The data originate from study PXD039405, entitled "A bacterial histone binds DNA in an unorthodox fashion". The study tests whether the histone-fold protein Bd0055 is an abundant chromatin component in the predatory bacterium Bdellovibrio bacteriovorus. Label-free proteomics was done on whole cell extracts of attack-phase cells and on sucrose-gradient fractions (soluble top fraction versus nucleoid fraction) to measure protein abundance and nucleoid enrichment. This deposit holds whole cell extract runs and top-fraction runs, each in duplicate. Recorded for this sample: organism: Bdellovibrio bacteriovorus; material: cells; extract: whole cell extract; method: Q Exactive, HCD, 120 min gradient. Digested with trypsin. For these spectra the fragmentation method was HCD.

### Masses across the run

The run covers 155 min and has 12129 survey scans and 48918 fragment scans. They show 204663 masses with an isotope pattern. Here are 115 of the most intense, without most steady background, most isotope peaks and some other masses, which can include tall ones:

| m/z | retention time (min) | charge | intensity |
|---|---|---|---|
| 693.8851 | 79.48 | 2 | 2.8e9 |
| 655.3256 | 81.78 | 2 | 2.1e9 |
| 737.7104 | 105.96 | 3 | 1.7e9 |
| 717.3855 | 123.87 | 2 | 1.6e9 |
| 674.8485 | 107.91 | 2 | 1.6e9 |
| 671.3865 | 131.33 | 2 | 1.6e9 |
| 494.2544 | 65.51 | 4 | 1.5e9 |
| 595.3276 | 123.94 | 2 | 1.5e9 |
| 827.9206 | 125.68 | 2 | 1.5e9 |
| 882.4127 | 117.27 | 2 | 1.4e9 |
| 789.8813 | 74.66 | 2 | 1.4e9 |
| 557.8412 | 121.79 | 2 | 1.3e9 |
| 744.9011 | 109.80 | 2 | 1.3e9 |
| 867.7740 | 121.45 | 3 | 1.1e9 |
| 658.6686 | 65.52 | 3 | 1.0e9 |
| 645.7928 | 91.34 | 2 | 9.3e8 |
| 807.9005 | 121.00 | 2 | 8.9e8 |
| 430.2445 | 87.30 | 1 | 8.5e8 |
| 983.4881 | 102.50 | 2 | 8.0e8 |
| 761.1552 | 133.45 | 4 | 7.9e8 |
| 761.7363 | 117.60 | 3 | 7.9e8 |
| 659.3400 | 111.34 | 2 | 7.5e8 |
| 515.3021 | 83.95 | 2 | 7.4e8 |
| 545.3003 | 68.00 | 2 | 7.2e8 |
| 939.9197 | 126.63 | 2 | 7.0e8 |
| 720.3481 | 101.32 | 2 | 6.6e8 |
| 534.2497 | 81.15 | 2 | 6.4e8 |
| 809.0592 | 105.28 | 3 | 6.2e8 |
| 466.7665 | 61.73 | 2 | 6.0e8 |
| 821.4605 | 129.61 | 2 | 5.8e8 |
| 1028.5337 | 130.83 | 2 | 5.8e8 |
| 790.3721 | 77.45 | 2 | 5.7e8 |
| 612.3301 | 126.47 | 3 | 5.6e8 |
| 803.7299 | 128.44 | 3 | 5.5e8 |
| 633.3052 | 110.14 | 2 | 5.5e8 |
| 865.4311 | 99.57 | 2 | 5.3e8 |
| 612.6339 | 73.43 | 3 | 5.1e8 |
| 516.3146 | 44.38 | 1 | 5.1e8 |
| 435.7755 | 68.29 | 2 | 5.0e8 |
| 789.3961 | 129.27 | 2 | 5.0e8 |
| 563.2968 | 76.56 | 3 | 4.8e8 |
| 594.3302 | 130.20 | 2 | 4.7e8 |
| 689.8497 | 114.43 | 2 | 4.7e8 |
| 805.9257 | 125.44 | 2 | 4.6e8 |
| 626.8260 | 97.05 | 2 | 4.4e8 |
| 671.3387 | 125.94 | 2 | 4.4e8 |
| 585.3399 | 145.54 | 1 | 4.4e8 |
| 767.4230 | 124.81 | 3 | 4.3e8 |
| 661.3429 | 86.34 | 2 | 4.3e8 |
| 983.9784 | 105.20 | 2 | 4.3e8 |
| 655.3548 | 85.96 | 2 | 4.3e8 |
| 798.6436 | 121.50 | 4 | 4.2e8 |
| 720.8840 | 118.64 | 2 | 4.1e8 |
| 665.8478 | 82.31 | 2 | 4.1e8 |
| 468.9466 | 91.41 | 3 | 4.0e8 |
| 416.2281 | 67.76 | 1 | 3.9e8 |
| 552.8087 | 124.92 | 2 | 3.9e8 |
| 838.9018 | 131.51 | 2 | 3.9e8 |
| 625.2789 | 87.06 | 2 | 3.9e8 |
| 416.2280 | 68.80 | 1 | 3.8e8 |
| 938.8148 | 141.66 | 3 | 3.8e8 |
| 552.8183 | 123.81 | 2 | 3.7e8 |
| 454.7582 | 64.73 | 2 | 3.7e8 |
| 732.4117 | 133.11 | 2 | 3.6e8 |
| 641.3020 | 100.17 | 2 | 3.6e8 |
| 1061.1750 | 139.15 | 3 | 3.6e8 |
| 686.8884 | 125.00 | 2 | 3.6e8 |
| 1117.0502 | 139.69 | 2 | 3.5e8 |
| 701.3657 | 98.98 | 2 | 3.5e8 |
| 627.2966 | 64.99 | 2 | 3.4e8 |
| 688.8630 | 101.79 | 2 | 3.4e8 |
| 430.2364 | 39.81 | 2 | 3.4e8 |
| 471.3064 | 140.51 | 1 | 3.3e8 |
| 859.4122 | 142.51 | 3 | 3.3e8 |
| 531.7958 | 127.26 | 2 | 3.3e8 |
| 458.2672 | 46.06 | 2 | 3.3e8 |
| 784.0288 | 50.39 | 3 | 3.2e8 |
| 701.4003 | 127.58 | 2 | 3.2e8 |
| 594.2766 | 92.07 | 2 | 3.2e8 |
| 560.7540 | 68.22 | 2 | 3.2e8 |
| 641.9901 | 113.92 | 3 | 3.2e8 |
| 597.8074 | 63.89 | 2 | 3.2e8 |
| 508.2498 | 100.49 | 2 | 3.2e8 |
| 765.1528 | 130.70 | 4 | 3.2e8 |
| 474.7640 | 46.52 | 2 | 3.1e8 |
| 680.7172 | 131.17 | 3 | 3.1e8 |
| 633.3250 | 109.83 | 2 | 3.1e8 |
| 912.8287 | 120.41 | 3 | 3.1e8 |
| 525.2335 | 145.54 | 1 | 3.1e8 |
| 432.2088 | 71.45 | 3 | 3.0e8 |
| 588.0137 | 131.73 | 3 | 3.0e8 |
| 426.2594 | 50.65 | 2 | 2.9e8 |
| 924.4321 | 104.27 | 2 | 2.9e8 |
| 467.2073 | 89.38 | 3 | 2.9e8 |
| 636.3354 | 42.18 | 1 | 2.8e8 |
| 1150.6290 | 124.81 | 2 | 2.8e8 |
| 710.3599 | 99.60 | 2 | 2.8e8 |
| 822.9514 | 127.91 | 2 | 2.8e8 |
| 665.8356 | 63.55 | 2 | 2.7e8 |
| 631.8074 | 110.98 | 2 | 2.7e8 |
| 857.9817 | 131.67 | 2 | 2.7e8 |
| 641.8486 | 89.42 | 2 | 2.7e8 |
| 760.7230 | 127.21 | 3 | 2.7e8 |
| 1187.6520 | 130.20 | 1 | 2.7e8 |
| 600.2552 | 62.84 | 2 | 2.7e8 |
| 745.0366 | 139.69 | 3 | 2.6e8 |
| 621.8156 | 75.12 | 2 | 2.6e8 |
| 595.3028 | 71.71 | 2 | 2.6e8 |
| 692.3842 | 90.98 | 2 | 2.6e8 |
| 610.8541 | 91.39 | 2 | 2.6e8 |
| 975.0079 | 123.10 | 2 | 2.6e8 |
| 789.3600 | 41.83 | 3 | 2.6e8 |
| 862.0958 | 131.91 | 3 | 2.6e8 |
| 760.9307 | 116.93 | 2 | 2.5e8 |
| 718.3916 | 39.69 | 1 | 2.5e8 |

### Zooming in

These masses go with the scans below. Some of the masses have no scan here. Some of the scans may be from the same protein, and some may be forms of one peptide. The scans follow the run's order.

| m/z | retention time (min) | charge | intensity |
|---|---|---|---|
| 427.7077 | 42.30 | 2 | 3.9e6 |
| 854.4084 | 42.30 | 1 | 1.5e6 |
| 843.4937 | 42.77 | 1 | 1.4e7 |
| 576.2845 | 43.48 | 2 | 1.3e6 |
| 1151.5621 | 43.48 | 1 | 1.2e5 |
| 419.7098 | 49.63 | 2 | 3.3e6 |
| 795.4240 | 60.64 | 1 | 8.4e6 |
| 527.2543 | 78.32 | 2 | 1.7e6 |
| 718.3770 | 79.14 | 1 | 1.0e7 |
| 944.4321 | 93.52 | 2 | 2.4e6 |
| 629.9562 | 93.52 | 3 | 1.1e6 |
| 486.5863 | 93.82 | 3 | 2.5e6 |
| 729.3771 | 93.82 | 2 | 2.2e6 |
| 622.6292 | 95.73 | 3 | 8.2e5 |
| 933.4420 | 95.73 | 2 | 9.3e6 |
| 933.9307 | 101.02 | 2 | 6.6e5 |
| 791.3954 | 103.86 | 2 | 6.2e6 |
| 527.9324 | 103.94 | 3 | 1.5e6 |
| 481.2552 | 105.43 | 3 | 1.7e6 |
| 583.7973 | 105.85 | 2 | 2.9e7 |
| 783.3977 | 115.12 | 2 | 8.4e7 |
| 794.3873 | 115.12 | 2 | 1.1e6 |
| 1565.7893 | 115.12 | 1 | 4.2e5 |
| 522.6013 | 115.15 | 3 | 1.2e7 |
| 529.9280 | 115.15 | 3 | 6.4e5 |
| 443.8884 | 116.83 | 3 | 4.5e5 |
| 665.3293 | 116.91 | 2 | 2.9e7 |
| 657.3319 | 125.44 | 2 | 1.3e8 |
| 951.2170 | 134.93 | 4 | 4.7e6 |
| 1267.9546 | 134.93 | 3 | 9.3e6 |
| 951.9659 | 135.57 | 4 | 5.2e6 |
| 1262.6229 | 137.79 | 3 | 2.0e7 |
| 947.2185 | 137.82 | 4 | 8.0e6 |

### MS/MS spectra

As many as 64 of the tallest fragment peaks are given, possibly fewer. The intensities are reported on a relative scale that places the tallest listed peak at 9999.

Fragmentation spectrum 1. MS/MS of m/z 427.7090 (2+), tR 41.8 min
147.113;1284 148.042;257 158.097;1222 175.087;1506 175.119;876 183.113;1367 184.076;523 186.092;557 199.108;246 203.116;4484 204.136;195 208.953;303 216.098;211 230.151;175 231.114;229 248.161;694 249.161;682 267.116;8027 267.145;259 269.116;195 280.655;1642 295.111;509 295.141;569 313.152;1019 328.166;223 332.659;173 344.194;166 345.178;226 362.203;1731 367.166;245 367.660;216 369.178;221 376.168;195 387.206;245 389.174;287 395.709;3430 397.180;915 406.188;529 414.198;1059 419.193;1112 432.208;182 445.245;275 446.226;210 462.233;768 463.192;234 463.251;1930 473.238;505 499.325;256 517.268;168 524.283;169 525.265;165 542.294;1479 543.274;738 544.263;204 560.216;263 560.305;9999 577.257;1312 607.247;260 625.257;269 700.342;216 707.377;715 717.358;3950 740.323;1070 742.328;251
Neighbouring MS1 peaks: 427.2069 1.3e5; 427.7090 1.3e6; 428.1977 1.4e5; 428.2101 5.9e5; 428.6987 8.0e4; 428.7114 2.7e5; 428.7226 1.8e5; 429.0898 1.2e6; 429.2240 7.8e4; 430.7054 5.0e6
Leading candidate: M(ox)FPTNTK (prob. 99%)
Source protein: Chemotaxis protein CheY (cheY, Q6MM23)
Interpreted peaks:
560.305,y5+
267.116,a2+
395.709,parent-CH4SO++
463.251,y4+
362.203,y3+
280.655,y5++
542.294,y5-H2O+
147.113,y1+
419.193,parent-NH3++
414.198,PTNT internal
313.152,PTN internal
543.274,y5-NH3+
707.377,y6+
248.161,y2+
295.141,PTN-H2O internal
295.111,b2+
445.245,y4-H2O+
199.108,PT internal
231.114,b2-CH4SO+
345.178,y3-NH3+
328.166,b3-CH4SO+
216.098,TN internal
446.226,y4-NH3+
230.151,y2-H2O+
344.194,y3-H2O+

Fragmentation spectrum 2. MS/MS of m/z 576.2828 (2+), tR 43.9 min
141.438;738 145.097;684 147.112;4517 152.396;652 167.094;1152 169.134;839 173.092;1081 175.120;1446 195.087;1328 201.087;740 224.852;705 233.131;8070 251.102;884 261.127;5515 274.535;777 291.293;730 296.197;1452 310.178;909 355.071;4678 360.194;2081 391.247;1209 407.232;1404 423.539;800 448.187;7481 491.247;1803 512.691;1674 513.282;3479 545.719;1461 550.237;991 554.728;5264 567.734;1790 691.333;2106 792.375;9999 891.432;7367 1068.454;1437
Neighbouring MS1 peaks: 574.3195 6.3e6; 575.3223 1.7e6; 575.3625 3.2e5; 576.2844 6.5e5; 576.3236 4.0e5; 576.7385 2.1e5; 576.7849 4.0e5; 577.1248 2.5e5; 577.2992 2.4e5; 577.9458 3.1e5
Leading candidate: M(ox)LVTAESEQK (prob. 99%)
Source protein: Chemotaxis protein CheY (cheY, Q6MM23)
Interpreted peaks:
792.375,y7+
233.131,a2+
891.432,y8+
261.127,b2+
147.112,y1+
691.333,y6+
360.194,b3+
491.247,y4+
296.197,b3-CH4SO+
173.092,TA internal
201.087,AE internal
145.097,TA-CO internal

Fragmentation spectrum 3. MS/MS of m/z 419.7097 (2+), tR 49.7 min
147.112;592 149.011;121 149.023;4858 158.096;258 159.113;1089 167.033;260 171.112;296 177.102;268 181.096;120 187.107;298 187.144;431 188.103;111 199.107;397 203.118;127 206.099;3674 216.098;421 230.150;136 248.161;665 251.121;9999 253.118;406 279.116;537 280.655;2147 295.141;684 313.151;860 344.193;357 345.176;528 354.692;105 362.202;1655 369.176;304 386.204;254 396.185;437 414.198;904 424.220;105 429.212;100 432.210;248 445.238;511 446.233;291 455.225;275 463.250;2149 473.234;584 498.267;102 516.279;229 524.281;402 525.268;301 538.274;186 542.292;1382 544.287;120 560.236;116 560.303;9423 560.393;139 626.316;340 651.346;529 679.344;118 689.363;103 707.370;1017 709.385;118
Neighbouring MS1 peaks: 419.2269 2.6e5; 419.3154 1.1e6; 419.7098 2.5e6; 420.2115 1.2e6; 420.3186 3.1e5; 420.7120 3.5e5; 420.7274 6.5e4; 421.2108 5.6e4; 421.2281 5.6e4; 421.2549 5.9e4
Compared with scan 1, this peptide measures about 16.00 Da lighter. Recurring here: scan 1's y1+, y2+, y3+, y4+, y5+, y5++ and y6+. Shifted by that mass: that scan's b2+ to 279.116.
Leading candidate: MFPTNTK (prob. 99%)
Source protein: Chemotaxis protein CheY (cheY, Q6MM23)
Interpreted peaks:
251.121,a2+
560.303,y5+
463.250,y4+
280.655,y5++
362.202,y3+
542.292,y5-H2O+
707.370,y6+
414.198,PTNT internal
313.151,PTN internal
295.141,PTN-H2O internal
248.161,y2+
147.112,y1+
279.116,b2+
345.176,y3-NH3+
445.238,y4-H2O+
216.098,TN internal
199.107,PT internal
344.193,y3-H2O+
171.112,PT-CO internal
230.150,y2-H2O+
181.096,PT-H2O internal
188.103,TN-CO internal
689.363,y6-H2O+

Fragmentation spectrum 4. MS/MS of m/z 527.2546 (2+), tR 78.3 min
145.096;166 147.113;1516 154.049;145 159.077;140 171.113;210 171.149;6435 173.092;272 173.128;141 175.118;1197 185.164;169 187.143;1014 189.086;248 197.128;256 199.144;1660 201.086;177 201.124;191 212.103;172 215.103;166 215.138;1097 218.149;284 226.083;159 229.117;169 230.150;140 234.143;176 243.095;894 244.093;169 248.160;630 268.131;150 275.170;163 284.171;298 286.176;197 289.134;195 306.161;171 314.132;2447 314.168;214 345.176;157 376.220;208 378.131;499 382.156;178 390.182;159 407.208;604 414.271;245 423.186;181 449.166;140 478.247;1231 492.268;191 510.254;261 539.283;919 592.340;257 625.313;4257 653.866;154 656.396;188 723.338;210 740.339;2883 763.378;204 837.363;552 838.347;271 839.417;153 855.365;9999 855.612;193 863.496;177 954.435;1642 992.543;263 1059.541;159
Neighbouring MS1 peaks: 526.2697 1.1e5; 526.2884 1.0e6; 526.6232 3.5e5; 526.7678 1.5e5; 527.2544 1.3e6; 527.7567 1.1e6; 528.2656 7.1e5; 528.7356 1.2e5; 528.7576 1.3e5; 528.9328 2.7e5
Leading candidate: VVDDFATMR (prob. 99%)
Source protein: Chemotaxis protein CheY (cheY, Q6MM23)
Interpreted peaks:
855.365,y7+
171.149,a2+
625.313,y5+
740.339,y6+
199.144,b2+
954.435,y8+
478.247,y4+
175.118,y1+
407.208,y3+
837.363,y7-H2O+
378.131,DDF internal
173.092,AT internal
838.347,y7-NH3+
314.168,b3+
286.176,a3+
289.134,y2-NH3+
306.161,y2+
215.103,VD internal
145.096,AT-CO internal
390.182,y3-NH3+
449.166,DDFA internal

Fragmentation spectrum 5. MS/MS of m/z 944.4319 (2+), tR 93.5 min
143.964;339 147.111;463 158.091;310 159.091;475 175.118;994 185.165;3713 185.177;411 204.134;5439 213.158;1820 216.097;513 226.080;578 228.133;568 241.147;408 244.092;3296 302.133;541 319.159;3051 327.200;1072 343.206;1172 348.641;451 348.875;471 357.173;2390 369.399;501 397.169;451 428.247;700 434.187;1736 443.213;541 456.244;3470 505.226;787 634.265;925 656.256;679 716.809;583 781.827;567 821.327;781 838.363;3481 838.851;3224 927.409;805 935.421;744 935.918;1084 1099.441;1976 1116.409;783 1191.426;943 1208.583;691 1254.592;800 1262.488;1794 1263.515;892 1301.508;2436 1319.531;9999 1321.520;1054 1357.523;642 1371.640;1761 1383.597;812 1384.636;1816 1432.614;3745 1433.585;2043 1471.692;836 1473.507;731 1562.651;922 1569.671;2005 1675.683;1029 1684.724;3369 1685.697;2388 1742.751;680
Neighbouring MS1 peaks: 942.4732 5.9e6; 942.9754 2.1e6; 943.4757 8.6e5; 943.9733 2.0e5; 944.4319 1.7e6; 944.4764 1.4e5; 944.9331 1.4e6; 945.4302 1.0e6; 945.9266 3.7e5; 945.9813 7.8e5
Leading candidate: VLNELGYTNVEEADDGK and a sodium ion in place of a proton (+21.982 Da), position not fixed by the fragments (prob. 90%)
Source protein: Chemotaxis protein CheY (cheY, Q6MM23)
Interpreted peaks:
1319.531,y12+
204.134,y2+
1432.614,y13+
185.165,a2+
838.363,y15++
456.244,b4+
1684.724,b15+
244.092,NE internal
319.159,y3+
1301.508,y12-H2O+
357.173,LNE internal
1099.441,y10+
213.158,b2+
434.187,y4+
935.918,parent-NH3++
327.200,b3+
1675.683,y15+
634.265,y6+
1254.592,b11+
505.226,y5+
935.421,parent-H2O++
428.247,a4+
716.809,y13++
226.080,NE-H2O internal
228.133,LN internal
302.133,y3-NH3+
216.097,TN internal
147.111,y1+

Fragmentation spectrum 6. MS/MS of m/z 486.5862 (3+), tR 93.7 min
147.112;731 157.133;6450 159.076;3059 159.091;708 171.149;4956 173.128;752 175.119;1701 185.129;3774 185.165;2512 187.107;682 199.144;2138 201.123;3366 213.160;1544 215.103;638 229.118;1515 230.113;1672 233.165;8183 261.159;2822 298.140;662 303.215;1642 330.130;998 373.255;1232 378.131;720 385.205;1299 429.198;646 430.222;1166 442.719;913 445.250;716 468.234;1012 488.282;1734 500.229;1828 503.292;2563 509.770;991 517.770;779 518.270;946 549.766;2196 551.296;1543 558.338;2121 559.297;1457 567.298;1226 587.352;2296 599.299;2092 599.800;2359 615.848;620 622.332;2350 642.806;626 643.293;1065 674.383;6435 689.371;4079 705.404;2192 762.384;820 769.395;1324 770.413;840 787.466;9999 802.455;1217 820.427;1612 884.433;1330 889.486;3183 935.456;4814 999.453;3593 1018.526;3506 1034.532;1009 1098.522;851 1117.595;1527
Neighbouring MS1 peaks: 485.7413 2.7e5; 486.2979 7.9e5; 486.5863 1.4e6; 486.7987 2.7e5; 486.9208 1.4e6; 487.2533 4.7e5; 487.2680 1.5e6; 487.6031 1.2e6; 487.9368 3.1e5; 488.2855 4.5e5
Leading candidate: FLVVDDFATM(ox)RK (prob. 99%)
Source protein: Chemotaxis protein CheY (cheY, Q6MM23)
Interpreted peaks:
233.165,a2+
935.456,y8-CH4SO+
999.453,y8+
261.159,b2+
599.800,y10++ M+1
622.332,y5+
549.766,y9++
705.404,y6-CH4SO+
558.338,y5-CH4SO+
599.299,y10++
500.229,y8++
303.215,y2+
820.427,y7-CH4SO+
551.296,y4+
884.433,y7+
769.395,y6+
385.205,y6++
567.298,y10-CH4SO++
468.234,y8-CH4SO++
1034.532,y9-CH4SO+
330.130,VDD internal
518.270,y9-CH4SO++ M+1
442.719,y7++
1098.522,y9+
517.770,y9-CH4SO++
147.112,y1+
378.131,DDF internal
429.198,VVDD internal
Another precursor seems to contribute: SAALVESLWAEKR (3+, m/z 487.27): b2+ 159.076, y1+ 175.119, b3+ 230.113, y4+ 503.292, y5+ 689.371, y6+ 802.455, y7+ 889.486, y8+ 1018.526, y9+ 1117.595

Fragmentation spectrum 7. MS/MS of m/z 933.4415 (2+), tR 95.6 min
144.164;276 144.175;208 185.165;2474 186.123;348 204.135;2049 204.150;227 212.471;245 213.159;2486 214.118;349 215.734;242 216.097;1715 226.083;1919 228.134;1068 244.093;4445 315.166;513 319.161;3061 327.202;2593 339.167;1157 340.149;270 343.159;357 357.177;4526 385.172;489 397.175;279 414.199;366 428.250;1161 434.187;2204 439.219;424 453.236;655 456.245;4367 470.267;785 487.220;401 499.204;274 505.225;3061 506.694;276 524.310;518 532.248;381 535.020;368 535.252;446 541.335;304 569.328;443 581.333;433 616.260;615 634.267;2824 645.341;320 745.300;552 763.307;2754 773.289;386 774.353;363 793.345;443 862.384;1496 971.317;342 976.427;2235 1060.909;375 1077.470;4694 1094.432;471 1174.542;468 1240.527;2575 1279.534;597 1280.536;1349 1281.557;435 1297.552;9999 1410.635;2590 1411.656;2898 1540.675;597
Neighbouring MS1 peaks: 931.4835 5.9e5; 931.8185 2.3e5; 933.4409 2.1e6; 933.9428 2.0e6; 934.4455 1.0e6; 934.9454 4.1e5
Compared with scan 5, this peptide measures about 21.98 Da lighter. The peaks in common include that scan's b2+, b3+, b4+, y2+, y3+, y4+, y5+ and y6+. Shifted by that mass: scan 5's y10+ to 1077.470, y12+ to 1297.552, y13+ to 1410.635.
Leading candidate: VLNELGYTNVEEADDGK (prob. 99%)
Source protein: Chemotaxis protein CheY (cheY, Q6MM23)
Interpreted peaks:
1297.552,y12+
1077.470,y10+
357.177,LNE internal
244.093,NE internal
456.245,b4+
319.161,y3+
505.225,y5+
634.267,y6+
763.307,y7+
327.202,b3+
1410.635,y13+
1240.527,y11+
213.159,b2+
185.165,a2+
976.427,y9+
434.187,y4+
204.135,y2+
226.083,NE-H2O internal
216.097,TN internal
862.384,y8+
1280.536,y12-NH3+
428.250,a4+
339.167,LNE-H2O internal
228.134,LN internal
616.260,y6-H2O+
1279.534,y12-H2O+
745.300,y7-H2O+
315.166,TNV internal
569.328,b5+
439.219,b4-NH3+
487.220,y5-H2O+
414.199,NELG internal
343.159,NVE internal
214.118,NV internal
186.123,y2-H2O+
541.335,a5+

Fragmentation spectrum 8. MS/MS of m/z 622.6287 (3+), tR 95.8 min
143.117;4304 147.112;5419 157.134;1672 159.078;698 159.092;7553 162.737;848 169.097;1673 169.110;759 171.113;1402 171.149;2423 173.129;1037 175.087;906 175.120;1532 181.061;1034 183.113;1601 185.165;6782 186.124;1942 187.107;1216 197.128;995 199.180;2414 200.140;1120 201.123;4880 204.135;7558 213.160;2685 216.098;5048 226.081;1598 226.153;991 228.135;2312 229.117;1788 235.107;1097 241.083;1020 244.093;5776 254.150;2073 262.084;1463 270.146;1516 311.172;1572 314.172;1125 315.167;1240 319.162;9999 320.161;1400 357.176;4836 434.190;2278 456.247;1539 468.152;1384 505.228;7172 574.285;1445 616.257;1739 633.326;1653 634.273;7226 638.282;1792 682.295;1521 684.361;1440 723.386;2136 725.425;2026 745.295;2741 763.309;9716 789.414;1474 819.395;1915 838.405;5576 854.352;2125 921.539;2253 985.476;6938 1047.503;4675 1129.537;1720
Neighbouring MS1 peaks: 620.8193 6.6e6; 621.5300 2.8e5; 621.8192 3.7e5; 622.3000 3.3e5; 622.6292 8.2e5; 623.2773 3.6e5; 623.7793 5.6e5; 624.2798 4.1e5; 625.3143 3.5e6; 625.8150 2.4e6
Same neutral mass as scan 7, at another charge and at about the same time. Shared peaks include that scan's b2+, b4+, y2+, y3+, y4+, y5+, y6+ and y7+.
Leading candidate: VLNELGYTNVEEADDGK (prob. 99%)
Source protein: Chemotaxis protein CheY (cheY, Q6MM23)
Interpreted peaks:
319.162,y3+
763.309,y7+
204.135,y2+
634.273,y6+
505.228,y5+
185.165,a2+
147.112,y1+
357.176,LNE internal
745.295,y7-H2O+
213.160,b2+
434.190,y4+
186.124,y2-H2O+
616.257,y6-H2O+
456.247,b4+
789.414,b7+
315.167,TNV internal
187.107,y2-NH3+

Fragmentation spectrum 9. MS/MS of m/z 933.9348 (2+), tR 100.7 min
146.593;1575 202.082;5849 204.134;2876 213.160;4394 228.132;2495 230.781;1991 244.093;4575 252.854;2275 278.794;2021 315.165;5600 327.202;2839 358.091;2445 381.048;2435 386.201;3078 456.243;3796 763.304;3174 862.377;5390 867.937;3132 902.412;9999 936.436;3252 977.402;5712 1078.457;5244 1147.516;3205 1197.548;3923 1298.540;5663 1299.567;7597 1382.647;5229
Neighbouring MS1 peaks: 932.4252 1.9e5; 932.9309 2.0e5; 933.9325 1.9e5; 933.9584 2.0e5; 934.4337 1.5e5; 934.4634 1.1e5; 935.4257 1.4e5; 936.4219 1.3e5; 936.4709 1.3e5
Against scan 7, this peptide measures about 0.99 Da heavier. Recurring here: that scan's b2+, b3+, b4+, y2+, y7+ and y8+. Shifted by that mass: scan 7's y9+ to 977.402, y10+ to 1078.457, y12+ to 1298.540.
Leading candidate: VLNELGYTN(deam)VEEADDGK (prob. 99%)
Source protein: Chemotaxis protein CheY (cheY, Q6MM23)
Interpreted peaks:
977.402,y9+
1298.540,y12+
862.377,y8+
1078.457,y10+
213.160,b2+
456.243,b4+
763.304,y7+
204.134,y2+
327.202,b3+

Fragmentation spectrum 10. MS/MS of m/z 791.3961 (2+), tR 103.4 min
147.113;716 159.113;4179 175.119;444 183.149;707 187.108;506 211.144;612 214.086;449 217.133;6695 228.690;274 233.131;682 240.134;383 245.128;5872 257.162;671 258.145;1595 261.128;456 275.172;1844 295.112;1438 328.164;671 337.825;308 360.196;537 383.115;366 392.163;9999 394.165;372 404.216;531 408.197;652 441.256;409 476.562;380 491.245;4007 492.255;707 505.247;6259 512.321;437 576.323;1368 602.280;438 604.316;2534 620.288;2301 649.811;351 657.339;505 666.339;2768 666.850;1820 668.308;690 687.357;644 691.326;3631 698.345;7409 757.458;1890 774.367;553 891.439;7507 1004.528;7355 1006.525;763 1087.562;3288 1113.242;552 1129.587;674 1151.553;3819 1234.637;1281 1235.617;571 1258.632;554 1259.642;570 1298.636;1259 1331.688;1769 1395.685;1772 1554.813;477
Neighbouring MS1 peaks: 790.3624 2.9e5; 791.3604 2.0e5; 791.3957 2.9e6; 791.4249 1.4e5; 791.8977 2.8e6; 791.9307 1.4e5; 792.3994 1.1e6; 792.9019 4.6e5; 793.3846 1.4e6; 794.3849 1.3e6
Relative to scan 2, this peptide measures about 430.23 Da heavier. The peaks in common include scan 2's y1+, y4+, y6+ and y8+.
Leading candidate: SVPFM(ox)LVTAESEQK (prob. 99%)
Source protein: Chemotaxis protein CheY (cheY, Q6MM23)
Interpreted peaks:
392.163,PFM(ox) internal
891.439,y8+
698.345,y12++
1004.528,y9+
217.133,PF-CO internal
505.247,PFM(ox)L internal
245.128,PF internal
159.113,a2+
491.245,y4+
1151.553,y10+
691.326,y6+
1087.562,y10-CH4SO+
604.316,PFM(ox)LV internal
620.288,y5+
275.172,y2+
1395.685,y12+
1331.688,y12-CH4SO+
258.145,y2-NH3+
295.112,FM(ox) internal
1234.637,y11-CH4SO+
1298.636,y11+
147.113,y1+
233.131,M(ox)L-CO internal
257.162,y2-H2O+
408.197,FM(ox)L internal
774.367,y7-H2O+
360.196,M(ox)LV internal
404.216,y3+
187.108,b2+
261.128,M(ox)L internal
602.280,y5-H2O+
649.811,y11++

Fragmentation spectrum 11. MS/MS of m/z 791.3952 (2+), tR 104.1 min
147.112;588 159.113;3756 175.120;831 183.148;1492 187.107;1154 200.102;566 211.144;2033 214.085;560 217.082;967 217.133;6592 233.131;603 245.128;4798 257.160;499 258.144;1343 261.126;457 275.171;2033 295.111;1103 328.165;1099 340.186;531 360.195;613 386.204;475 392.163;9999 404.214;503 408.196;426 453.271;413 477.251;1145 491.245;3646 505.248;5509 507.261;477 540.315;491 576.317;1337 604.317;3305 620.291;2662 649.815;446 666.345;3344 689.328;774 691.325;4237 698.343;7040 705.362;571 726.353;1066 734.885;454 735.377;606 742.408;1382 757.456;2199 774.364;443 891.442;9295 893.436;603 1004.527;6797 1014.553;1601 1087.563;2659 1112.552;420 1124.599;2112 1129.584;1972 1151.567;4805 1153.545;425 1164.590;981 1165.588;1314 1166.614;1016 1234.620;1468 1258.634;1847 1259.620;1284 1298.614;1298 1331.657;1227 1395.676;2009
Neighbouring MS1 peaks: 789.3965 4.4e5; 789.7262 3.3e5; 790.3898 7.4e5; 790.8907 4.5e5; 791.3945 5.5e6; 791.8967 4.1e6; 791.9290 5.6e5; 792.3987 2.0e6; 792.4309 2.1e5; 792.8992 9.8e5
The same precursor as scan 10. Recurring here: scan 10's y6+, y8+, y9+, y10+, y11+, y11++, y12+ and y12++.
Leading candidate: SVPFM(ox)LVTAESEQK (prob. 99%)
Source protein: Chemotaxis protein CheY (cheY, Q6MM23)
Interpreted peaks:
392.163,PFM(ox) internal
891.442,y8+
698.343,y12++
1004.527,y9+
217.133,PF-CO internal
505.248,PFM(ox)L internal
1151.567,y10+
245.128,PF internal
691.325,y6+
159.113,a2+
491.245,y4+
666.345,y12-CH4SO++
604.317,PFM(ox)LV internal
620.291,y5+
1087.563,y10-CH4SO+
275.171,y2+
1395.676,y12+
258.144,y2-NH3+
1298.614,y11+
187.107,b2+
295.111,FM(ox) internal
217.082,ES internal
689.328,y12-H2O++
360.195,M(ox)LV internal
233.131,M(ox)L-CO internal
147.112,y1+
705.362,PFM(ox)LVT internal
404.214,y3+
257.160,y2-H2O+
507.261,FM(ox)LV internal
386.204,y3-H2O+
261.126,M(ox)L internal
649.815,y11++
774.364,y7-H2O+
408.196,FM(ox)L internal

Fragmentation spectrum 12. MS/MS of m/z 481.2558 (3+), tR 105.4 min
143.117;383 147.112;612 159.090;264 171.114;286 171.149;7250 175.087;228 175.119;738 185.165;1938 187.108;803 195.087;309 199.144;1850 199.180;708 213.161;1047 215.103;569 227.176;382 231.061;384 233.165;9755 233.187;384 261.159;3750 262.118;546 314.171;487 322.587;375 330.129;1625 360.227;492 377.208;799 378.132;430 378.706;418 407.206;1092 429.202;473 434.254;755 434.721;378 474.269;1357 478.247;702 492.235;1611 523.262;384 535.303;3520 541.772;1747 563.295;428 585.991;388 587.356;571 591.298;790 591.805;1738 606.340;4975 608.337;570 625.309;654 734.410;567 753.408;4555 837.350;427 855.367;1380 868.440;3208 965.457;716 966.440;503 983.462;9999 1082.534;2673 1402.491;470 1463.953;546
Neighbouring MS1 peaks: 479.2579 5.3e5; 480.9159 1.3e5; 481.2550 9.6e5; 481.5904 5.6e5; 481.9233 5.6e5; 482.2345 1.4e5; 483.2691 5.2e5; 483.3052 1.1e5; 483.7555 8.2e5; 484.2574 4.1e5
Against scan 6, the neutral mass is about 15.99 Da lighter. Recurring here: scan 6's b2+ and y1+. Shifted by that mass, divided by the ion's charge: that scan's y4+ to 535.303, y5+ to 606.340, y6+ to 753.408, y6++ to 377.208, y7+ to 868.440.
Leading candidate: FLVVDDFATMRK (prob. 99%)
Source protein: Chemotaxis protein CheY (cheY, Q6MM23)
Interpreted peaks:
983.462,y8+
233.165,a2+
171.149,VV-CO internal
606.340,y5+
753.408,y6+
261.159,b2+
535.303,y4+
868.440,y7+
1082.534,y9+
185.165,LV-CO internal
199.144,VV internal
541.772,y9++
330.129,VDD internal
492.235,y8++
213.161,LV internal
187.108,VD-CO internal
377.208,y6++
591.298,y10++
434.254,y3+
965.457,y8-H2O+
147.112,y1+
215.103,VD internal
966.440,y8-NH3+
360.227,b3+
314.171,VVD internal
378.132,DDF internal
231.061,DD internal
434.721,y7++

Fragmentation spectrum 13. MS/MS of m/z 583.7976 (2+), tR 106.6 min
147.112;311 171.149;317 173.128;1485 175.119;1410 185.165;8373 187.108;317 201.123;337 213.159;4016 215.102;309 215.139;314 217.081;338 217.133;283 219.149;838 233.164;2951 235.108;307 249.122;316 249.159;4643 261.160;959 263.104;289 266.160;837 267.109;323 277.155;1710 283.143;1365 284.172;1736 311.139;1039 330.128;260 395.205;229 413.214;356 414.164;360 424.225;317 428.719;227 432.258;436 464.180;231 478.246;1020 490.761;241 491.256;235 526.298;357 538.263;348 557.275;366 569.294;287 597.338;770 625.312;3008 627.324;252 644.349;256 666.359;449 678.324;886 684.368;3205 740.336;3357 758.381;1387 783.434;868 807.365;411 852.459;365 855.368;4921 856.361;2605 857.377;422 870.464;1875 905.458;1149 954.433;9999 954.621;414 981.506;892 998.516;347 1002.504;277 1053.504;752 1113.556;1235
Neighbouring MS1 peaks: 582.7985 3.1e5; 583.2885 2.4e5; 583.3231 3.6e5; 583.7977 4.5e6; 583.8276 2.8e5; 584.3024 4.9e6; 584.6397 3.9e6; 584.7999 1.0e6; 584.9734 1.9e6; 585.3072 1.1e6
Against scan 4, the neutral mass is about 113.09 Da heavier. Shared peaks include scan 4's y1+, y4+, y5+, y6+, y7+ and y8+.
Leading candidate: LVVDDFATMR (prob. 99%)
Source protein: Chemotaxis protein CheY (cheY, Q6MM23)
Interpreted peaks:
954.433,y8+
185.165,a2+
855.368,y7+
213.159,b2+
740.336,y6+
625.312,y5+
175.119,y1+
478.246,y4+
1053.504,y9+
187.108,VD-CO internal
215.102,VD internal
235.108,DF-CO internal
263.104,DF internal
330.128,VDD internal

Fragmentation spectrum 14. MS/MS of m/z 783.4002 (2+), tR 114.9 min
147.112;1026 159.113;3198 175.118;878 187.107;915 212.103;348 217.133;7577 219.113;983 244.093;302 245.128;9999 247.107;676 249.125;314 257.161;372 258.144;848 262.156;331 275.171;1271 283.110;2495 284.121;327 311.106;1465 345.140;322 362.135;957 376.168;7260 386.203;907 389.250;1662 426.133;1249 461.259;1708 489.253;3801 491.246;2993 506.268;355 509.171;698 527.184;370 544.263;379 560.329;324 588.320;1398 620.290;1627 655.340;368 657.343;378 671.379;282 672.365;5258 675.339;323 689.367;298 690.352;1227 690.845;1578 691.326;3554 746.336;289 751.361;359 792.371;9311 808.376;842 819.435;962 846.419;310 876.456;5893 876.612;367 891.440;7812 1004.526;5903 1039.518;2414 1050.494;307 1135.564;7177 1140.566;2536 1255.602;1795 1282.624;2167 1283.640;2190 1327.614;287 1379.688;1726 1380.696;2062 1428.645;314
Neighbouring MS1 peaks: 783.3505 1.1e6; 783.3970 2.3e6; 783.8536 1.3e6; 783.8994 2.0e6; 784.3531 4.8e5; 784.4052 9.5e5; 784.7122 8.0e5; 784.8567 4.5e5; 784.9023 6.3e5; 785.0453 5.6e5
Against scan 11, this peptide measures about 15.99 Da lighter. The peaks in common include that scan's b2+, y1+, y2+, y4+, y5+, y6+, y8+ and y9+. Shifted by that mass, divided by the ion's charge: scan 11's y10+ to 1135.564, y11+ to 1282.624, y12+ to 1379.688, y12++ to 690.352.
Leading candidate: SVPFMLVTAESEQK (prob. 99%)
Source protein: Chemotaxis protein CheY (cheY, Q6MM23)
Interpreted peaks:
245.128,PF internal
792.371,y7+
891.440,y8+
217.133,PF-CO internal
376.168,PFM internal
1135.564,y10+
1004.526,y9+
489.253,PFML internal
691.326,y6+
159.113,a2+
491.246,y4+
1282.624,y11+
1380.696,y12+ M+1
1379.688,y12+
620.290,y5+
588.320,PFMLV internal
275.171,y2+
690.352,y12++
147.112,y1+
187.107,b2+
386.203,y3-H2O+
258.144,y2-NH3+
544.263,b5-H2O+
657.343,b6-H2O+
257.161,y2-H2O+
345.140,SEQ internal
689.367,PFMLVT internal
Another precursor seems to contribute: M(ox)YDTYGFPADLTR (2+, m/z 783.35): y1+ 175.118, b2+ 311.106, y3+ 389.250, b3+ 426.133, b4+ 527.184, y6+ 672.365, y7+ 819.435, y8+ 876.456, y9+ 1039.518, y10+ 1140.566

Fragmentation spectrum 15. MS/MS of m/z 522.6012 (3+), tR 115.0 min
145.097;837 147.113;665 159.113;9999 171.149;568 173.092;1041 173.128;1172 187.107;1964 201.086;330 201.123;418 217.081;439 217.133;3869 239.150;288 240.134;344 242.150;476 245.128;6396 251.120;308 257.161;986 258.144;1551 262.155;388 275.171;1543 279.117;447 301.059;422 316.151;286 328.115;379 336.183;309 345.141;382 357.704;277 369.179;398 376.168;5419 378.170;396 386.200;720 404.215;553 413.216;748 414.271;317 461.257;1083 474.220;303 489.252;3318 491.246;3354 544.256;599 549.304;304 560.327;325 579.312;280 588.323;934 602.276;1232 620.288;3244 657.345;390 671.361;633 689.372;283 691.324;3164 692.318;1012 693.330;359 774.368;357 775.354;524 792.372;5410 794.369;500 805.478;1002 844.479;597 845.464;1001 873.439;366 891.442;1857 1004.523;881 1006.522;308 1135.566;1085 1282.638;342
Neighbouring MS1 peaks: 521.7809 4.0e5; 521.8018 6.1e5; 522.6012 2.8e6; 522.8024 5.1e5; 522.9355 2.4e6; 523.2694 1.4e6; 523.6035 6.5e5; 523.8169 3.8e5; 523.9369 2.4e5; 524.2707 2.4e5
The same neutral mass as scan 14, in a different charge state and at about the same time. Shared peaks include scan 14's y4+, y5+, y6+, y7+, y8+, y9+, y10+ and y11+.
Leading candidate: SVPFMLVTAESEQK (prob. 99%)
Source protein: Chemotaxis protein CheY (cheY, Q6MM23)
Interpreted peaks:
159.113,a2+
245.128,PF internal
376.168,PFM internal
792.372,y7+
217.133,PF-CO internal
491.246,y4+
489.252,PFML internal
620.288,y5+
691.324,y6+
187.107,b2+
891.442,y8+
258.144,y2-NH3+
275.171,y2+
602.276,y5-H2O+
173.128,VT-CO internal
1135.566,y10+
173.092,TA internal
257.161,y2-H2O+
588.323,PFMLV internal
1004.523,y9+
145.097,TA-CO internal
413.216,b4-H2O+
386.200,y3-H2O+
147.113,y1+
544.256,b5-H2O+
404.215,y3+
775.354,y7-NH3+
279.117,FM internal
217.081,ES internal
201.123,VT internal
657.345,b6-H2O+
345.141,SEQ internal
873.439,y8-H2O+
774.368,y7-H2O+
1282.638,y11+
201.086,AE internal
251.120,FM-CO internal
474.220,y4-NH3+
689.372,PFMLVT internal

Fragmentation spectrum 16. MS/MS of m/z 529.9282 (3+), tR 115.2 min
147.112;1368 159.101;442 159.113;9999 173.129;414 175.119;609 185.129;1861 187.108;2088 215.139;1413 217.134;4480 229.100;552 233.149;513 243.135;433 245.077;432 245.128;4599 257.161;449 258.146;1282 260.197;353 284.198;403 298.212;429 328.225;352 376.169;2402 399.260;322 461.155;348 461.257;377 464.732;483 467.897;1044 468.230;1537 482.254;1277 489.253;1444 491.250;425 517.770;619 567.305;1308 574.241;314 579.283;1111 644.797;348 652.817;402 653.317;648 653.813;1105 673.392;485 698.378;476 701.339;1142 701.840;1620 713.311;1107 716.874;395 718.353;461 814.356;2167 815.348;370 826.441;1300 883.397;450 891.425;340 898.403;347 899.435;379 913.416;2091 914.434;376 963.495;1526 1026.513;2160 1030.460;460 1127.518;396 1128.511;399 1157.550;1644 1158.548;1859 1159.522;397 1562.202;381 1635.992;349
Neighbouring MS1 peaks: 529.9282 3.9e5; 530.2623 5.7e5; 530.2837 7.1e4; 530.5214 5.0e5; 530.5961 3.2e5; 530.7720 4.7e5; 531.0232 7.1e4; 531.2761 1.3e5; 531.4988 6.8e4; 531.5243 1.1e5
Against scan 14, the neutral mass is about 21.98 Da heavier. Recurring here: that scan's b2+, y1+ and y4+. Shifted by that mass: scan 14's y6+ to 713.311, y7+ to 814.356, y8+ to 913.416, y9+ to 1026.513, y10+ to 1157.550.
Leading candidate: SVPFMLVTAESEQK + a sodium ion in place of a proton (+21.982 Da) (site open) (prob. 90%)
Source protein: Chemotaxis protein CheY (cheY, Q6MM23)
Interpreted peaks:
159.113,a2+
376.169,PFM internal
814.356,y7+
1026.513,y9+
913.416,y8+
187.108,b2+
1158.548,y10+ M+1
1157.550,y10+
701.840,y12++ M+1
468.230,y12+++ M+1
489.253,PFML internal
147.112,y1+
258.146,y2-NH3+
701.339,y12++
579.283,y10++
713.311,y6+
467.897,y12+++
257.161,y2-H2O+
491.250,y4+
652.817,y11++

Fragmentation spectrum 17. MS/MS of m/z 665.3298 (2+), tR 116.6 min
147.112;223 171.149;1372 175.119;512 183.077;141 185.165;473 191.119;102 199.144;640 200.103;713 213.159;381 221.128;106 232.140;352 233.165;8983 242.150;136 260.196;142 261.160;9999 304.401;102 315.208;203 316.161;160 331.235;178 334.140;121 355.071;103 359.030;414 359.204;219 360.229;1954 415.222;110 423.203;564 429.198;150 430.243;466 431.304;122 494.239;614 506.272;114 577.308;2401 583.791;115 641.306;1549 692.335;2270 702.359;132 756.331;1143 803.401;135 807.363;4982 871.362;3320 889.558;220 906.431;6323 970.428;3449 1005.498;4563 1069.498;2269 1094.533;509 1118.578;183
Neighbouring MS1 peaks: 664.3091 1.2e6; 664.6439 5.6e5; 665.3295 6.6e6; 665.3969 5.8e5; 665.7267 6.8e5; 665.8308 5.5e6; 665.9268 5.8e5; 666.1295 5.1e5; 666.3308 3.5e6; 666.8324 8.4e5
Compared with scan 6, this peptide measures about 128.09 Da lighter. Shared peaks include scan 6's b2+. Shifted by that mass: scan 6's y2+ to 175.119 (y1+ here), y4+ to 423.203 (y3+ here), y5+ to 494.239 (y4+ here), y6+ to 641.306 (y5+ here), y7+ to 756.331 (y6+ here).
Leading candidate: FLVVDDFATM(ox)R (prob. 99%)
Source protein: Chemotaxis protein CheY (cheY, Q6MM23)
Interpreted peaks:
261.160,b2+
233.165,a2+
906.431,y8-CH4SO+
807.363,y7-CH4SO+
1005.498,y9-CH4SO+
970.428,y8+
871.362,y7+
577.308,y5-CH4SO+
692.335,y6-CH4SO+
1069.498,y9+
360.229,b3+
641.306,y5+
171.149,VV-CO internal
756.331,y6+
199.144,VV internal
494.239,y4+
423.203,y3+
175.119,y1+
185.165,LV-CO internal
430.243,y4-CH4SO+
213.159,LV internal
359.204,y3-CH4SO+
1118.578,y10-CH4SO+
429.198,VVDD internal
334.140,DFA internal

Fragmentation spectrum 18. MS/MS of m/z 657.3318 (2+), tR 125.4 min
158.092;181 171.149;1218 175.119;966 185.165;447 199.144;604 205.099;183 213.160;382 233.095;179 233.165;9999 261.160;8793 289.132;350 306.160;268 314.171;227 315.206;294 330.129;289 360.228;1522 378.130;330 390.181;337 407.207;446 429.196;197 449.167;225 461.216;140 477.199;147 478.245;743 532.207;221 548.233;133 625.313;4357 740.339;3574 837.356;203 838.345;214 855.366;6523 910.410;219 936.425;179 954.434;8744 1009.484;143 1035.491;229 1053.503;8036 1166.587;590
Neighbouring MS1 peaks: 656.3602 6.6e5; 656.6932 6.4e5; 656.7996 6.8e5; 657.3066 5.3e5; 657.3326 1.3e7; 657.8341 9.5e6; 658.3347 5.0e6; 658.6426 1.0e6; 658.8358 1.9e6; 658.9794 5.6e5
Compared with scan 17, this peptide measures about 16.00 Da lighter. Shared peaks include that scan's b2+, b3+ and y1+. Shifted by that mass: scan 17's y3+ to 407.207, y4+ to 478.245, y5+ to 625.313, y6+ to 740.339, y7+ to 855.366.
Leading candidate: FLVVDDFATMR (prob. 99%)
Source protein: Chemotaxis protein CheY (cheY, Q6MM23)
Interpreted peaks:
233.165,a2+
261.160,b2+
954.434,y8+
1053.503,y9+
855.366,y7+
625.313,y5+
740.339,y6+
360.228,b3+
171.149,VV-CO internal
175.119,y1+
478.245,y4+
199.144,VV internal
1166.587,y10+
185.165,LV-CO internal
407.207,y3+
213.160,LV internal
289.132,y2-NH3+
390.181,y3-NH3+
378.130,DDF internal
330.129,VDD internal
306.160,y2+
1035.491,y9-H2O+
314.171,VVD internal
449.167,DDFA internal
838.345,y7-NH3+
837.356,y7-H2O+
429.196,VVDD internal
205.099,TM-CO internal
158.092,y1-NH3+
233.095,TM internal
936.425,y8-H2O+
477.199,VDDF internal
461.216,y4-NH3+

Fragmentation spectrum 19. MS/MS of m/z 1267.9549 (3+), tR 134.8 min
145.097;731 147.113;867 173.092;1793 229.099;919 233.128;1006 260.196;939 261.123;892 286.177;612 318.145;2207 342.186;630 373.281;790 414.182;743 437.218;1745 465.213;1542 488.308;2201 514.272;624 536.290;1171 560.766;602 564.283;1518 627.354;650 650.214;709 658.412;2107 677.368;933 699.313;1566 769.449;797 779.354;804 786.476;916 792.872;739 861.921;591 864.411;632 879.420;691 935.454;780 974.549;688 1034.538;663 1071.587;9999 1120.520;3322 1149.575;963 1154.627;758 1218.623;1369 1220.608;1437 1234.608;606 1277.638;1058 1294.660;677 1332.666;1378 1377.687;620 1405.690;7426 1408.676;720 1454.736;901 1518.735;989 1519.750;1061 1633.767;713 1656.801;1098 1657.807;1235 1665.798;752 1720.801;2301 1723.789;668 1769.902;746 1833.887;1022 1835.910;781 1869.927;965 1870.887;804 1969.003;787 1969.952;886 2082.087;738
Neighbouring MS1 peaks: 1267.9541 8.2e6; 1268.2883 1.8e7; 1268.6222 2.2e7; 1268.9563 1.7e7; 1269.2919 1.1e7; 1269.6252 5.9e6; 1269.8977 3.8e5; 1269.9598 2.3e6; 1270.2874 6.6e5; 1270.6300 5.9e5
Leading candidate: TALPMIQAAHDAGQPYGFVISDWNM(ox)PGMQGIDLLK (prob. 99%)
Source protein: Chemotaxis protein CheY (cheY, Q6MM23)
Interpreted peaks:
1071.587,y10+
1405.690,b14+
1720.801,y15+
318.145,PYG internal
488.308,y4+
658.412,y6+
173.092,b2+
465.213,PYGF internal
564.283,PYGFV internal
1220.608,b12+
1332.666,y12+
1218.623,y11+
1657.807,y15-CH4SO+ M+1
536.290,y10++
1656.801,y15-CH4SO+
1519.750,y13+ M+1
1277.638,b13+
1833.887,y16+
233.128,PY-CO internal
1518.735,y13+
1869.927,b18+
1149.575,b11+
260.196,y2+
677.368,PYGFVI internal
229.099,PM internal
786.476,y7+
261.123,PY internal
147.113,y1+
769.449,y7-NH3+
373.281,y3+
935.454,b18++
1154.627,y11-CH4SO+
1665.798,b16+
414.182,PGMQ internal
145.097,a2+
1633.767,y14+
974.549,y9+
1034.538,b10+
627.354,b6+
342.186,LPM internal
514.272,b5+
1377.687,a14+
286.177,b3+
861.921,b17++

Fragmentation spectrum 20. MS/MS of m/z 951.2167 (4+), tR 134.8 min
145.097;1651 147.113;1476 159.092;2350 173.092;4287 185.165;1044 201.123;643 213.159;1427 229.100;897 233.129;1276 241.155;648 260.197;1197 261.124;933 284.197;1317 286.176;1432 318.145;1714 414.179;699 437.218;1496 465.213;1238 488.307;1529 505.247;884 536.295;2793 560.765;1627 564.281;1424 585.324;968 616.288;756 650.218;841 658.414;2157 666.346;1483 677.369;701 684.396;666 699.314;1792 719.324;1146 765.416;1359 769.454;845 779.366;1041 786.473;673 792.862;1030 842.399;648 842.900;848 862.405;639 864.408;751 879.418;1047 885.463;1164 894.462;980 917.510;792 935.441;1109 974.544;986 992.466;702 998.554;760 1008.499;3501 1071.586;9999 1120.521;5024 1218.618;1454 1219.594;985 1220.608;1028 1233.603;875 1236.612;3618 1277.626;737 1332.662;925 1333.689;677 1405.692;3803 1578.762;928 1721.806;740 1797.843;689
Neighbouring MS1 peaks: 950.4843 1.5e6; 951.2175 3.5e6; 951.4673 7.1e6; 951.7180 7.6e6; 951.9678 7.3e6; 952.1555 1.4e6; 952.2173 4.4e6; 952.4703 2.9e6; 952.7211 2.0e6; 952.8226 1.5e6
Same neutral mass as scan 19, at another charge and at about the same time. Recurring here: that scan's y4+, y6+, y7+, y9+, y10+, y10++, y11+ and y12+.
Leading candidate: TALPMIQAAHDAGQPYGFVISDWNM(ox)PGMQGIDLLK (prob. 90%)
Source protein: Chemotaxis protein CheY (cheY, Q6MM23)
Interpreted peaks:
1071.586,y10+
173.092,b2+
1405.692,b14+
536.295,y10++
159.092,immonium W
658.414,y6+
318.145,PYG internal
145.097,a2+
488.307,y4+
147.113,y1+
1218.618,y11+
286.176,b3+
213.159,VI internal
564.281,PYGFV internal
233.129,PY-CO internal
465.213,PYGF internal
260.197,y2+
935.441,b18++
185.165,VI-CO internal
1220.608,b12+
974.544,y9+
261.124,PY internal
1332.662,y12+
229.100,PM internal
769.454,y7-NH3+
917.510,y8+
1277.626,b13+
677.369,PYGFVI internal
414.179,PGMQ internal
786.473,y7+
201.123,IS internal

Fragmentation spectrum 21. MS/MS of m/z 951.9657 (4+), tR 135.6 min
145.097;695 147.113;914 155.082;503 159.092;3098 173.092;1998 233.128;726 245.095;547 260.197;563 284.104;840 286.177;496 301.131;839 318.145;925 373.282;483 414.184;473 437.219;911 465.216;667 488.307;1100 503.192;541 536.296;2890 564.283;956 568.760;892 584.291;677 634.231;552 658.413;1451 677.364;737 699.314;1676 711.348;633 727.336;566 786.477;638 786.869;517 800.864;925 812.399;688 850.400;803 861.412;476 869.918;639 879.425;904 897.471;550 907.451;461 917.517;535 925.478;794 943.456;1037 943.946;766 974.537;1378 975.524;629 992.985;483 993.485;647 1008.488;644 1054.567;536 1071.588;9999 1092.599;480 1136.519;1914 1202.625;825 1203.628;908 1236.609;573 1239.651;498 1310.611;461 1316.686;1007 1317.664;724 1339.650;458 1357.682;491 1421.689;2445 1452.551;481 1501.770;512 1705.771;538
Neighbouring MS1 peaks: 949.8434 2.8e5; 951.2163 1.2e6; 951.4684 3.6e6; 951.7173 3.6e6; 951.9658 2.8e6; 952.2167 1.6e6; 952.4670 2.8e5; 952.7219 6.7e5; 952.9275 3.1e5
Leading candidate: TALPM(ox)IQAAHDAGQPYGFVISDWN(deam)MPGMQGIDLLK with an M+2 precursor (prob. 70%) or TALPM(ox)IQAAHDAGQPYGFVISDWNMPGMQGIDLLK with an M+3 precursor (prob. 20%)
Deamidation and a 13C precursor both add about 1 Da.
Source protein: Chemotaxis protein CheY (cheY, Q6MM23)
Interpreted peaks for the leading candidate:
1071.588,y10+
159.092,immonium W
536.296,y10++
1421.689,b14+
173.092,b2+
658.413,y6+
974.537,y9+
488.307,y4+
943.456,b18++
564.283,PYGFV internal
318.145,PYG internal
147.113,y1+
1203.628,y11+ M+1
1202.625,y11+
677.364,PYGFVI internal
1317.664,y12+
145.097,a2+
584.291,PGMQGI internal
465.216,PYGF internal
993.485,b19++ M+1
869.918,b17++
786.477,y7+
711.348,b14++
1236.609,b12+
260.197,y2+
245.095,PM(ox) internal
1705.771,y15+
1054.567,y10-NH3+
917.517,y8+
155.082,b2-H2O+
286.177,b3+
1357.682,b14-CH4SO+
373.282,y3+
992.985,b19++
861.412,b17-NH3++
414.184,PGMQ internal

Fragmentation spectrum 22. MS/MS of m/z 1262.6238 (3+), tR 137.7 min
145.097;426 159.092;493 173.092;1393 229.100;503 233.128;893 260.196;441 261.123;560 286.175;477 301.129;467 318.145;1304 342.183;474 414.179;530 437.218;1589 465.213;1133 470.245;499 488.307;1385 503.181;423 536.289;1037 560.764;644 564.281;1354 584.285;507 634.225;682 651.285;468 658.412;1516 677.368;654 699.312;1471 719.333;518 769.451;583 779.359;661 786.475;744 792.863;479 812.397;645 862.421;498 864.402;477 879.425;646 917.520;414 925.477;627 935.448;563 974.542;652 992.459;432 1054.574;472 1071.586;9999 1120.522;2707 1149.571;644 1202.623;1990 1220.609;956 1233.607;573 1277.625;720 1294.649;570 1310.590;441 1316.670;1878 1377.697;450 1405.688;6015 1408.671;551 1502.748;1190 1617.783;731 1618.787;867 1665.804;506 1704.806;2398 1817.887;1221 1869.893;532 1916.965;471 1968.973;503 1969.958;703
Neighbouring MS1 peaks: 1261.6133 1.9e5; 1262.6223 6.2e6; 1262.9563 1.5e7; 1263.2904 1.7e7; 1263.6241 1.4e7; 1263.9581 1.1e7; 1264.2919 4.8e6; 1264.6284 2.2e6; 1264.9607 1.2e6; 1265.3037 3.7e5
Relative to scan 20, this peptide measures about 15.99 Da lighter. The peaks in common include that scan's y2+, y4+, y6+, y7+, y8+, y9+, y10+ and y10++. Shifted by that mass: that scan's y11+ to 1202.623, y12+ to 1316.670.
Leading candidate: TALPMIQAAHDAGQPYGFVISDWNMPGMQGIDLLK (prob. 99%)
Source protein: Chemotaxis protein CheY (cheY, Q6MM23)
Interpreted peaks:
1071.586,y10+
1405.688,b14+
1704.806,y15+
1202.623,y11+
1316.670,y12+
658.412,y6+
173.092,b2+
488.307,y4+
564.281,PYGFV internal
318.145,PYG internal
1817.887,y16+
1502.748,b15+
465.213,PYGF internal
536.289,y10++
1220.609,b12+
233.128,PY-CO internal
1618.787,y14+ M+1
786.475,y7+
1617.783,y14+
1277.625,b13+
677.368,PYGFVI internal
974.542,y9+
1149.571,b11+
769.451,y7-NH3+
935.448,b18++
261.123,PY internal
1869.893,b18+
414.179,PGMQ internal
584.285,PGMQGI internal
1665.804,b16+
1968.973,b19+
229.100,PM internal
470.245,PMIQ internal
159.092,immonium W
286.175,b3+
342.183,LPM internal
1916.965,y17+
301.129,WN internal
1377.697,a14+
260.196,y2+
145.097,a2+
917.520,y8+

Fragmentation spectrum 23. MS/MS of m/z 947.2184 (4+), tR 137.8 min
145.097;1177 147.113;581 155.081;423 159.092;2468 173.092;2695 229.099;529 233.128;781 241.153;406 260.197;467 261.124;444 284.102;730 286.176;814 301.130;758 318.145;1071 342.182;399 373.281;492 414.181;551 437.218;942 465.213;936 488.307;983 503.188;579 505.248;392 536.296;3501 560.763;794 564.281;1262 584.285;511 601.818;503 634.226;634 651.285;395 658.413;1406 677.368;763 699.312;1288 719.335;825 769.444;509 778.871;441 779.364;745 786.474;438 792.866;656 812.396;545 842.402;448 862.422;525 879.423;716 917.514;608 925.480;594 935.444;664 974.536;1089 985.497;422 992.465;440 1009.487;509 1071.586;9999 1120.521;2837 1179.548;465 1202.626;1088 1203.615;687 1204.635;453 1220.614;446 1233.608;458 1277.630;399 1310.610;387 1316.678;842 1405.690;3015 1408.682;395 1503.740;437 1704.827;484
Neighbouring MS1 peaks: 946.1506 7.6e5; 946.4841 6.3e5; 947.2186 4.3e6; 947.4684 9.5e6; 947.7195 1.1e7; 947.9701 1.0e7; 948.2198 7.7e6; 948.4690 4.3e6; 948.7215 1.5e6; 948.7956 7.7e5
The same neutral mass as scan 22, at another charge and at about the same time. Shared peaks include that scan's y7+, y8+, y9+, y10+, y10++, y11+, y12+ and y15+.
Leading candidate: TALPMIQAAHDAGQPYGFVISDWNMPGMQGIDLLK (prob. 99%)
Source protein: Chemotaxis protein CheY (cheY, Q6MM23)
Interpreted peaks:
1071.586,y10+
536.296,y10++
1405.690,b14+
173.092,b2+
159.092,immonium W
658.413,y6+
564.281,PYGFV internal
145.097,a2+
974.536,y9+
1202.626,y11+
318.145,PYG internal
488.307,y4+
465.213,PYGF internal
1316.678,y12+
286.176,b3+
233.128,PY-CO internal
677.368,PYGFVI internal
301.130,WN internal
935.444,b18++
917.514,y8+
147.113,y1+
503.188,SDWN internal
414.181,PGMQ internal
229.099,PM internal
584.285,PGMQGI internal
769.444,y7-NH3+
601.818,y11++
373.281,y3+
1704.827,y15+
260.197,y2+
1220.614,b12+
261.124,PY internal
786.474,y7+
155.081,b2-H2O+
1277.630,b13+

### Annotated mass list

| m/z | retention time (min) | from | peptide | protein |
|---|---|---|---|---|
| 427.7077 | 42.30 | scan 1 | M(ox)FPTNTK | cheY |
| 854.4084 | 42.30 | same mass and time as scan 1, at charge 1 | M(ox)FPTNTK | cheY |
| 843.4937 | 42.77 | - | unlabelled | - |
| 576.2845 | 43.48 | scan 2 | M(ox)LVTAESEQK | cheY |
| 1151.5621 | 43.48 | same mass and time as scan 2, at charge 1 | M(ox)LVTAESEQK | cheY |
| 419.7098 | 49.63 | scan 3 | MFPTNTK | cheY |
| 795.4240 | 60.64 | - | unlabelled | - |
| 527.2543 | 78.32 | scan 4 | VVDDFATMR | cheY |
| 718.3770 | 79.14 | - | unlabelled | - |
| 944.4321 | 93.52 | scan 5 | VLNELGYTNVEEADDGK, carrying a sodium ion in place of a proton (+21.982 Da) at an undetermined site | cheY |
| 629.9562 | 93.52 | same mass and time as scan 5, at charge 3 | VLNELGYTNVEEADDGK and a sodium ion in place of a proton (+21.982 Da), position not fixed by the fragments | cheY |
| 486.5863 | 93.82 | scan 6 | FLVVDDFATM(ox)RK | cheY |
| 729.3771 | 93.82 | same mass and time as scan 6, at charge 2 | FLVVDDFATM(ox)RK | cheY |
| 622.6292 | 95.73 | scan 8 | VLNELGYTNVEEADDGK | cheY |
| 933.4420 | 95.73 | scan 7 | VLNELGYTNVEEADDGK | cheY |
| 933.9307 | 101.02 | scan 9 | VLNELGYTN(deam)VEEADDGK | cheY |
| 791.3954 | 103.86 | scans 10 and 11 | SVPFM(ox)LVTAESEQK | cheY |
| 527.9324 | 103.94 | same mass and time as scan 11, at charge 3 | SVPFM(ox)LVTAESEQK | cheY |
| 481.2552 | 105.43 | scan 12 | FLVVDDFATMRK | cheY |
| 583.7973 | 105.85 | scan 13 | LVVDDFATMR | cheY |
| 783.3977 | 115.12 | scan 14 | SVPFMLVTAESEQK | cheY |
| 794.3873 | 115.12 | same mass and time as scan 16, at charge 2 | SVPFMLVTAESEQK with a sodium ion in place of a proton (+21.982 Da) (unlocalised) | cheY |
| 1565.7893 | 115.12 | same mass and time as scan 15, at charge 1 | SVPFMLVTAESEQK | cheY |
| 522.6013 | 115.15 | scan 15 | SVPFMLVTAESEQK | cheY |
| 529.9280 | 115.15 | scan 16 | SVPFMLVTAESEQK plus a sodium ion in place of a proton (+21.982 Da), site not determined | cheY |
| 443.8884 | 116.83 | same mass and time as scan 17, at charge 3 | FLVVDDFATM(ox)R | cheY |
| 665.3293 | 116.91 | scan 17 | FLVVDDFATM(ox)R | cheY |
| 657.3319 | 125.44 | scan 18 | FLVVDDFATMR | cheY |
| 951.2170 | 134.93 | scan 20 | TALPMIQAAHDAGQPYGFVISDWNM(ox)PGMQGIDLLK | cheY |
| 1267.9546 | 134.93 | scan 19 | TALPMIQAAHDAGQPYGFVISDWNM(ox)PGMQGIDLLK | cheY |
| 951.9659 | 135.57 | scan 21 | TALPM(ox)IQAAHDAGQPYGFVISDWN(deam)MPGMQGIDLLK with an M+2 precursor (uncertain) | cheY |
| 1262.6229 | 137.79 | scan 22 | TALPMIQAAHDAGQPYGFVISDWNMPGMQGIDLLK | cheY |
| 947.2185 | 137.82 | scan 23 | TALPMIQAAHDAGQPYGFVISDWNMPGMQGIDLLK | cheY |

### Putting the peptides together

- Scans 1, 2, 3, 4, 5, 6, 7, 8, 9, 10, 11, 12, 13, 14, 15, 16, 17, 18, 19, 20, 21, 22 and 23: 9 peptides of Chemotaxis protein CheY (cheY, Q6MM23). These scans cover residues 14-32, 37-88 and 98-111 of its 154 residues.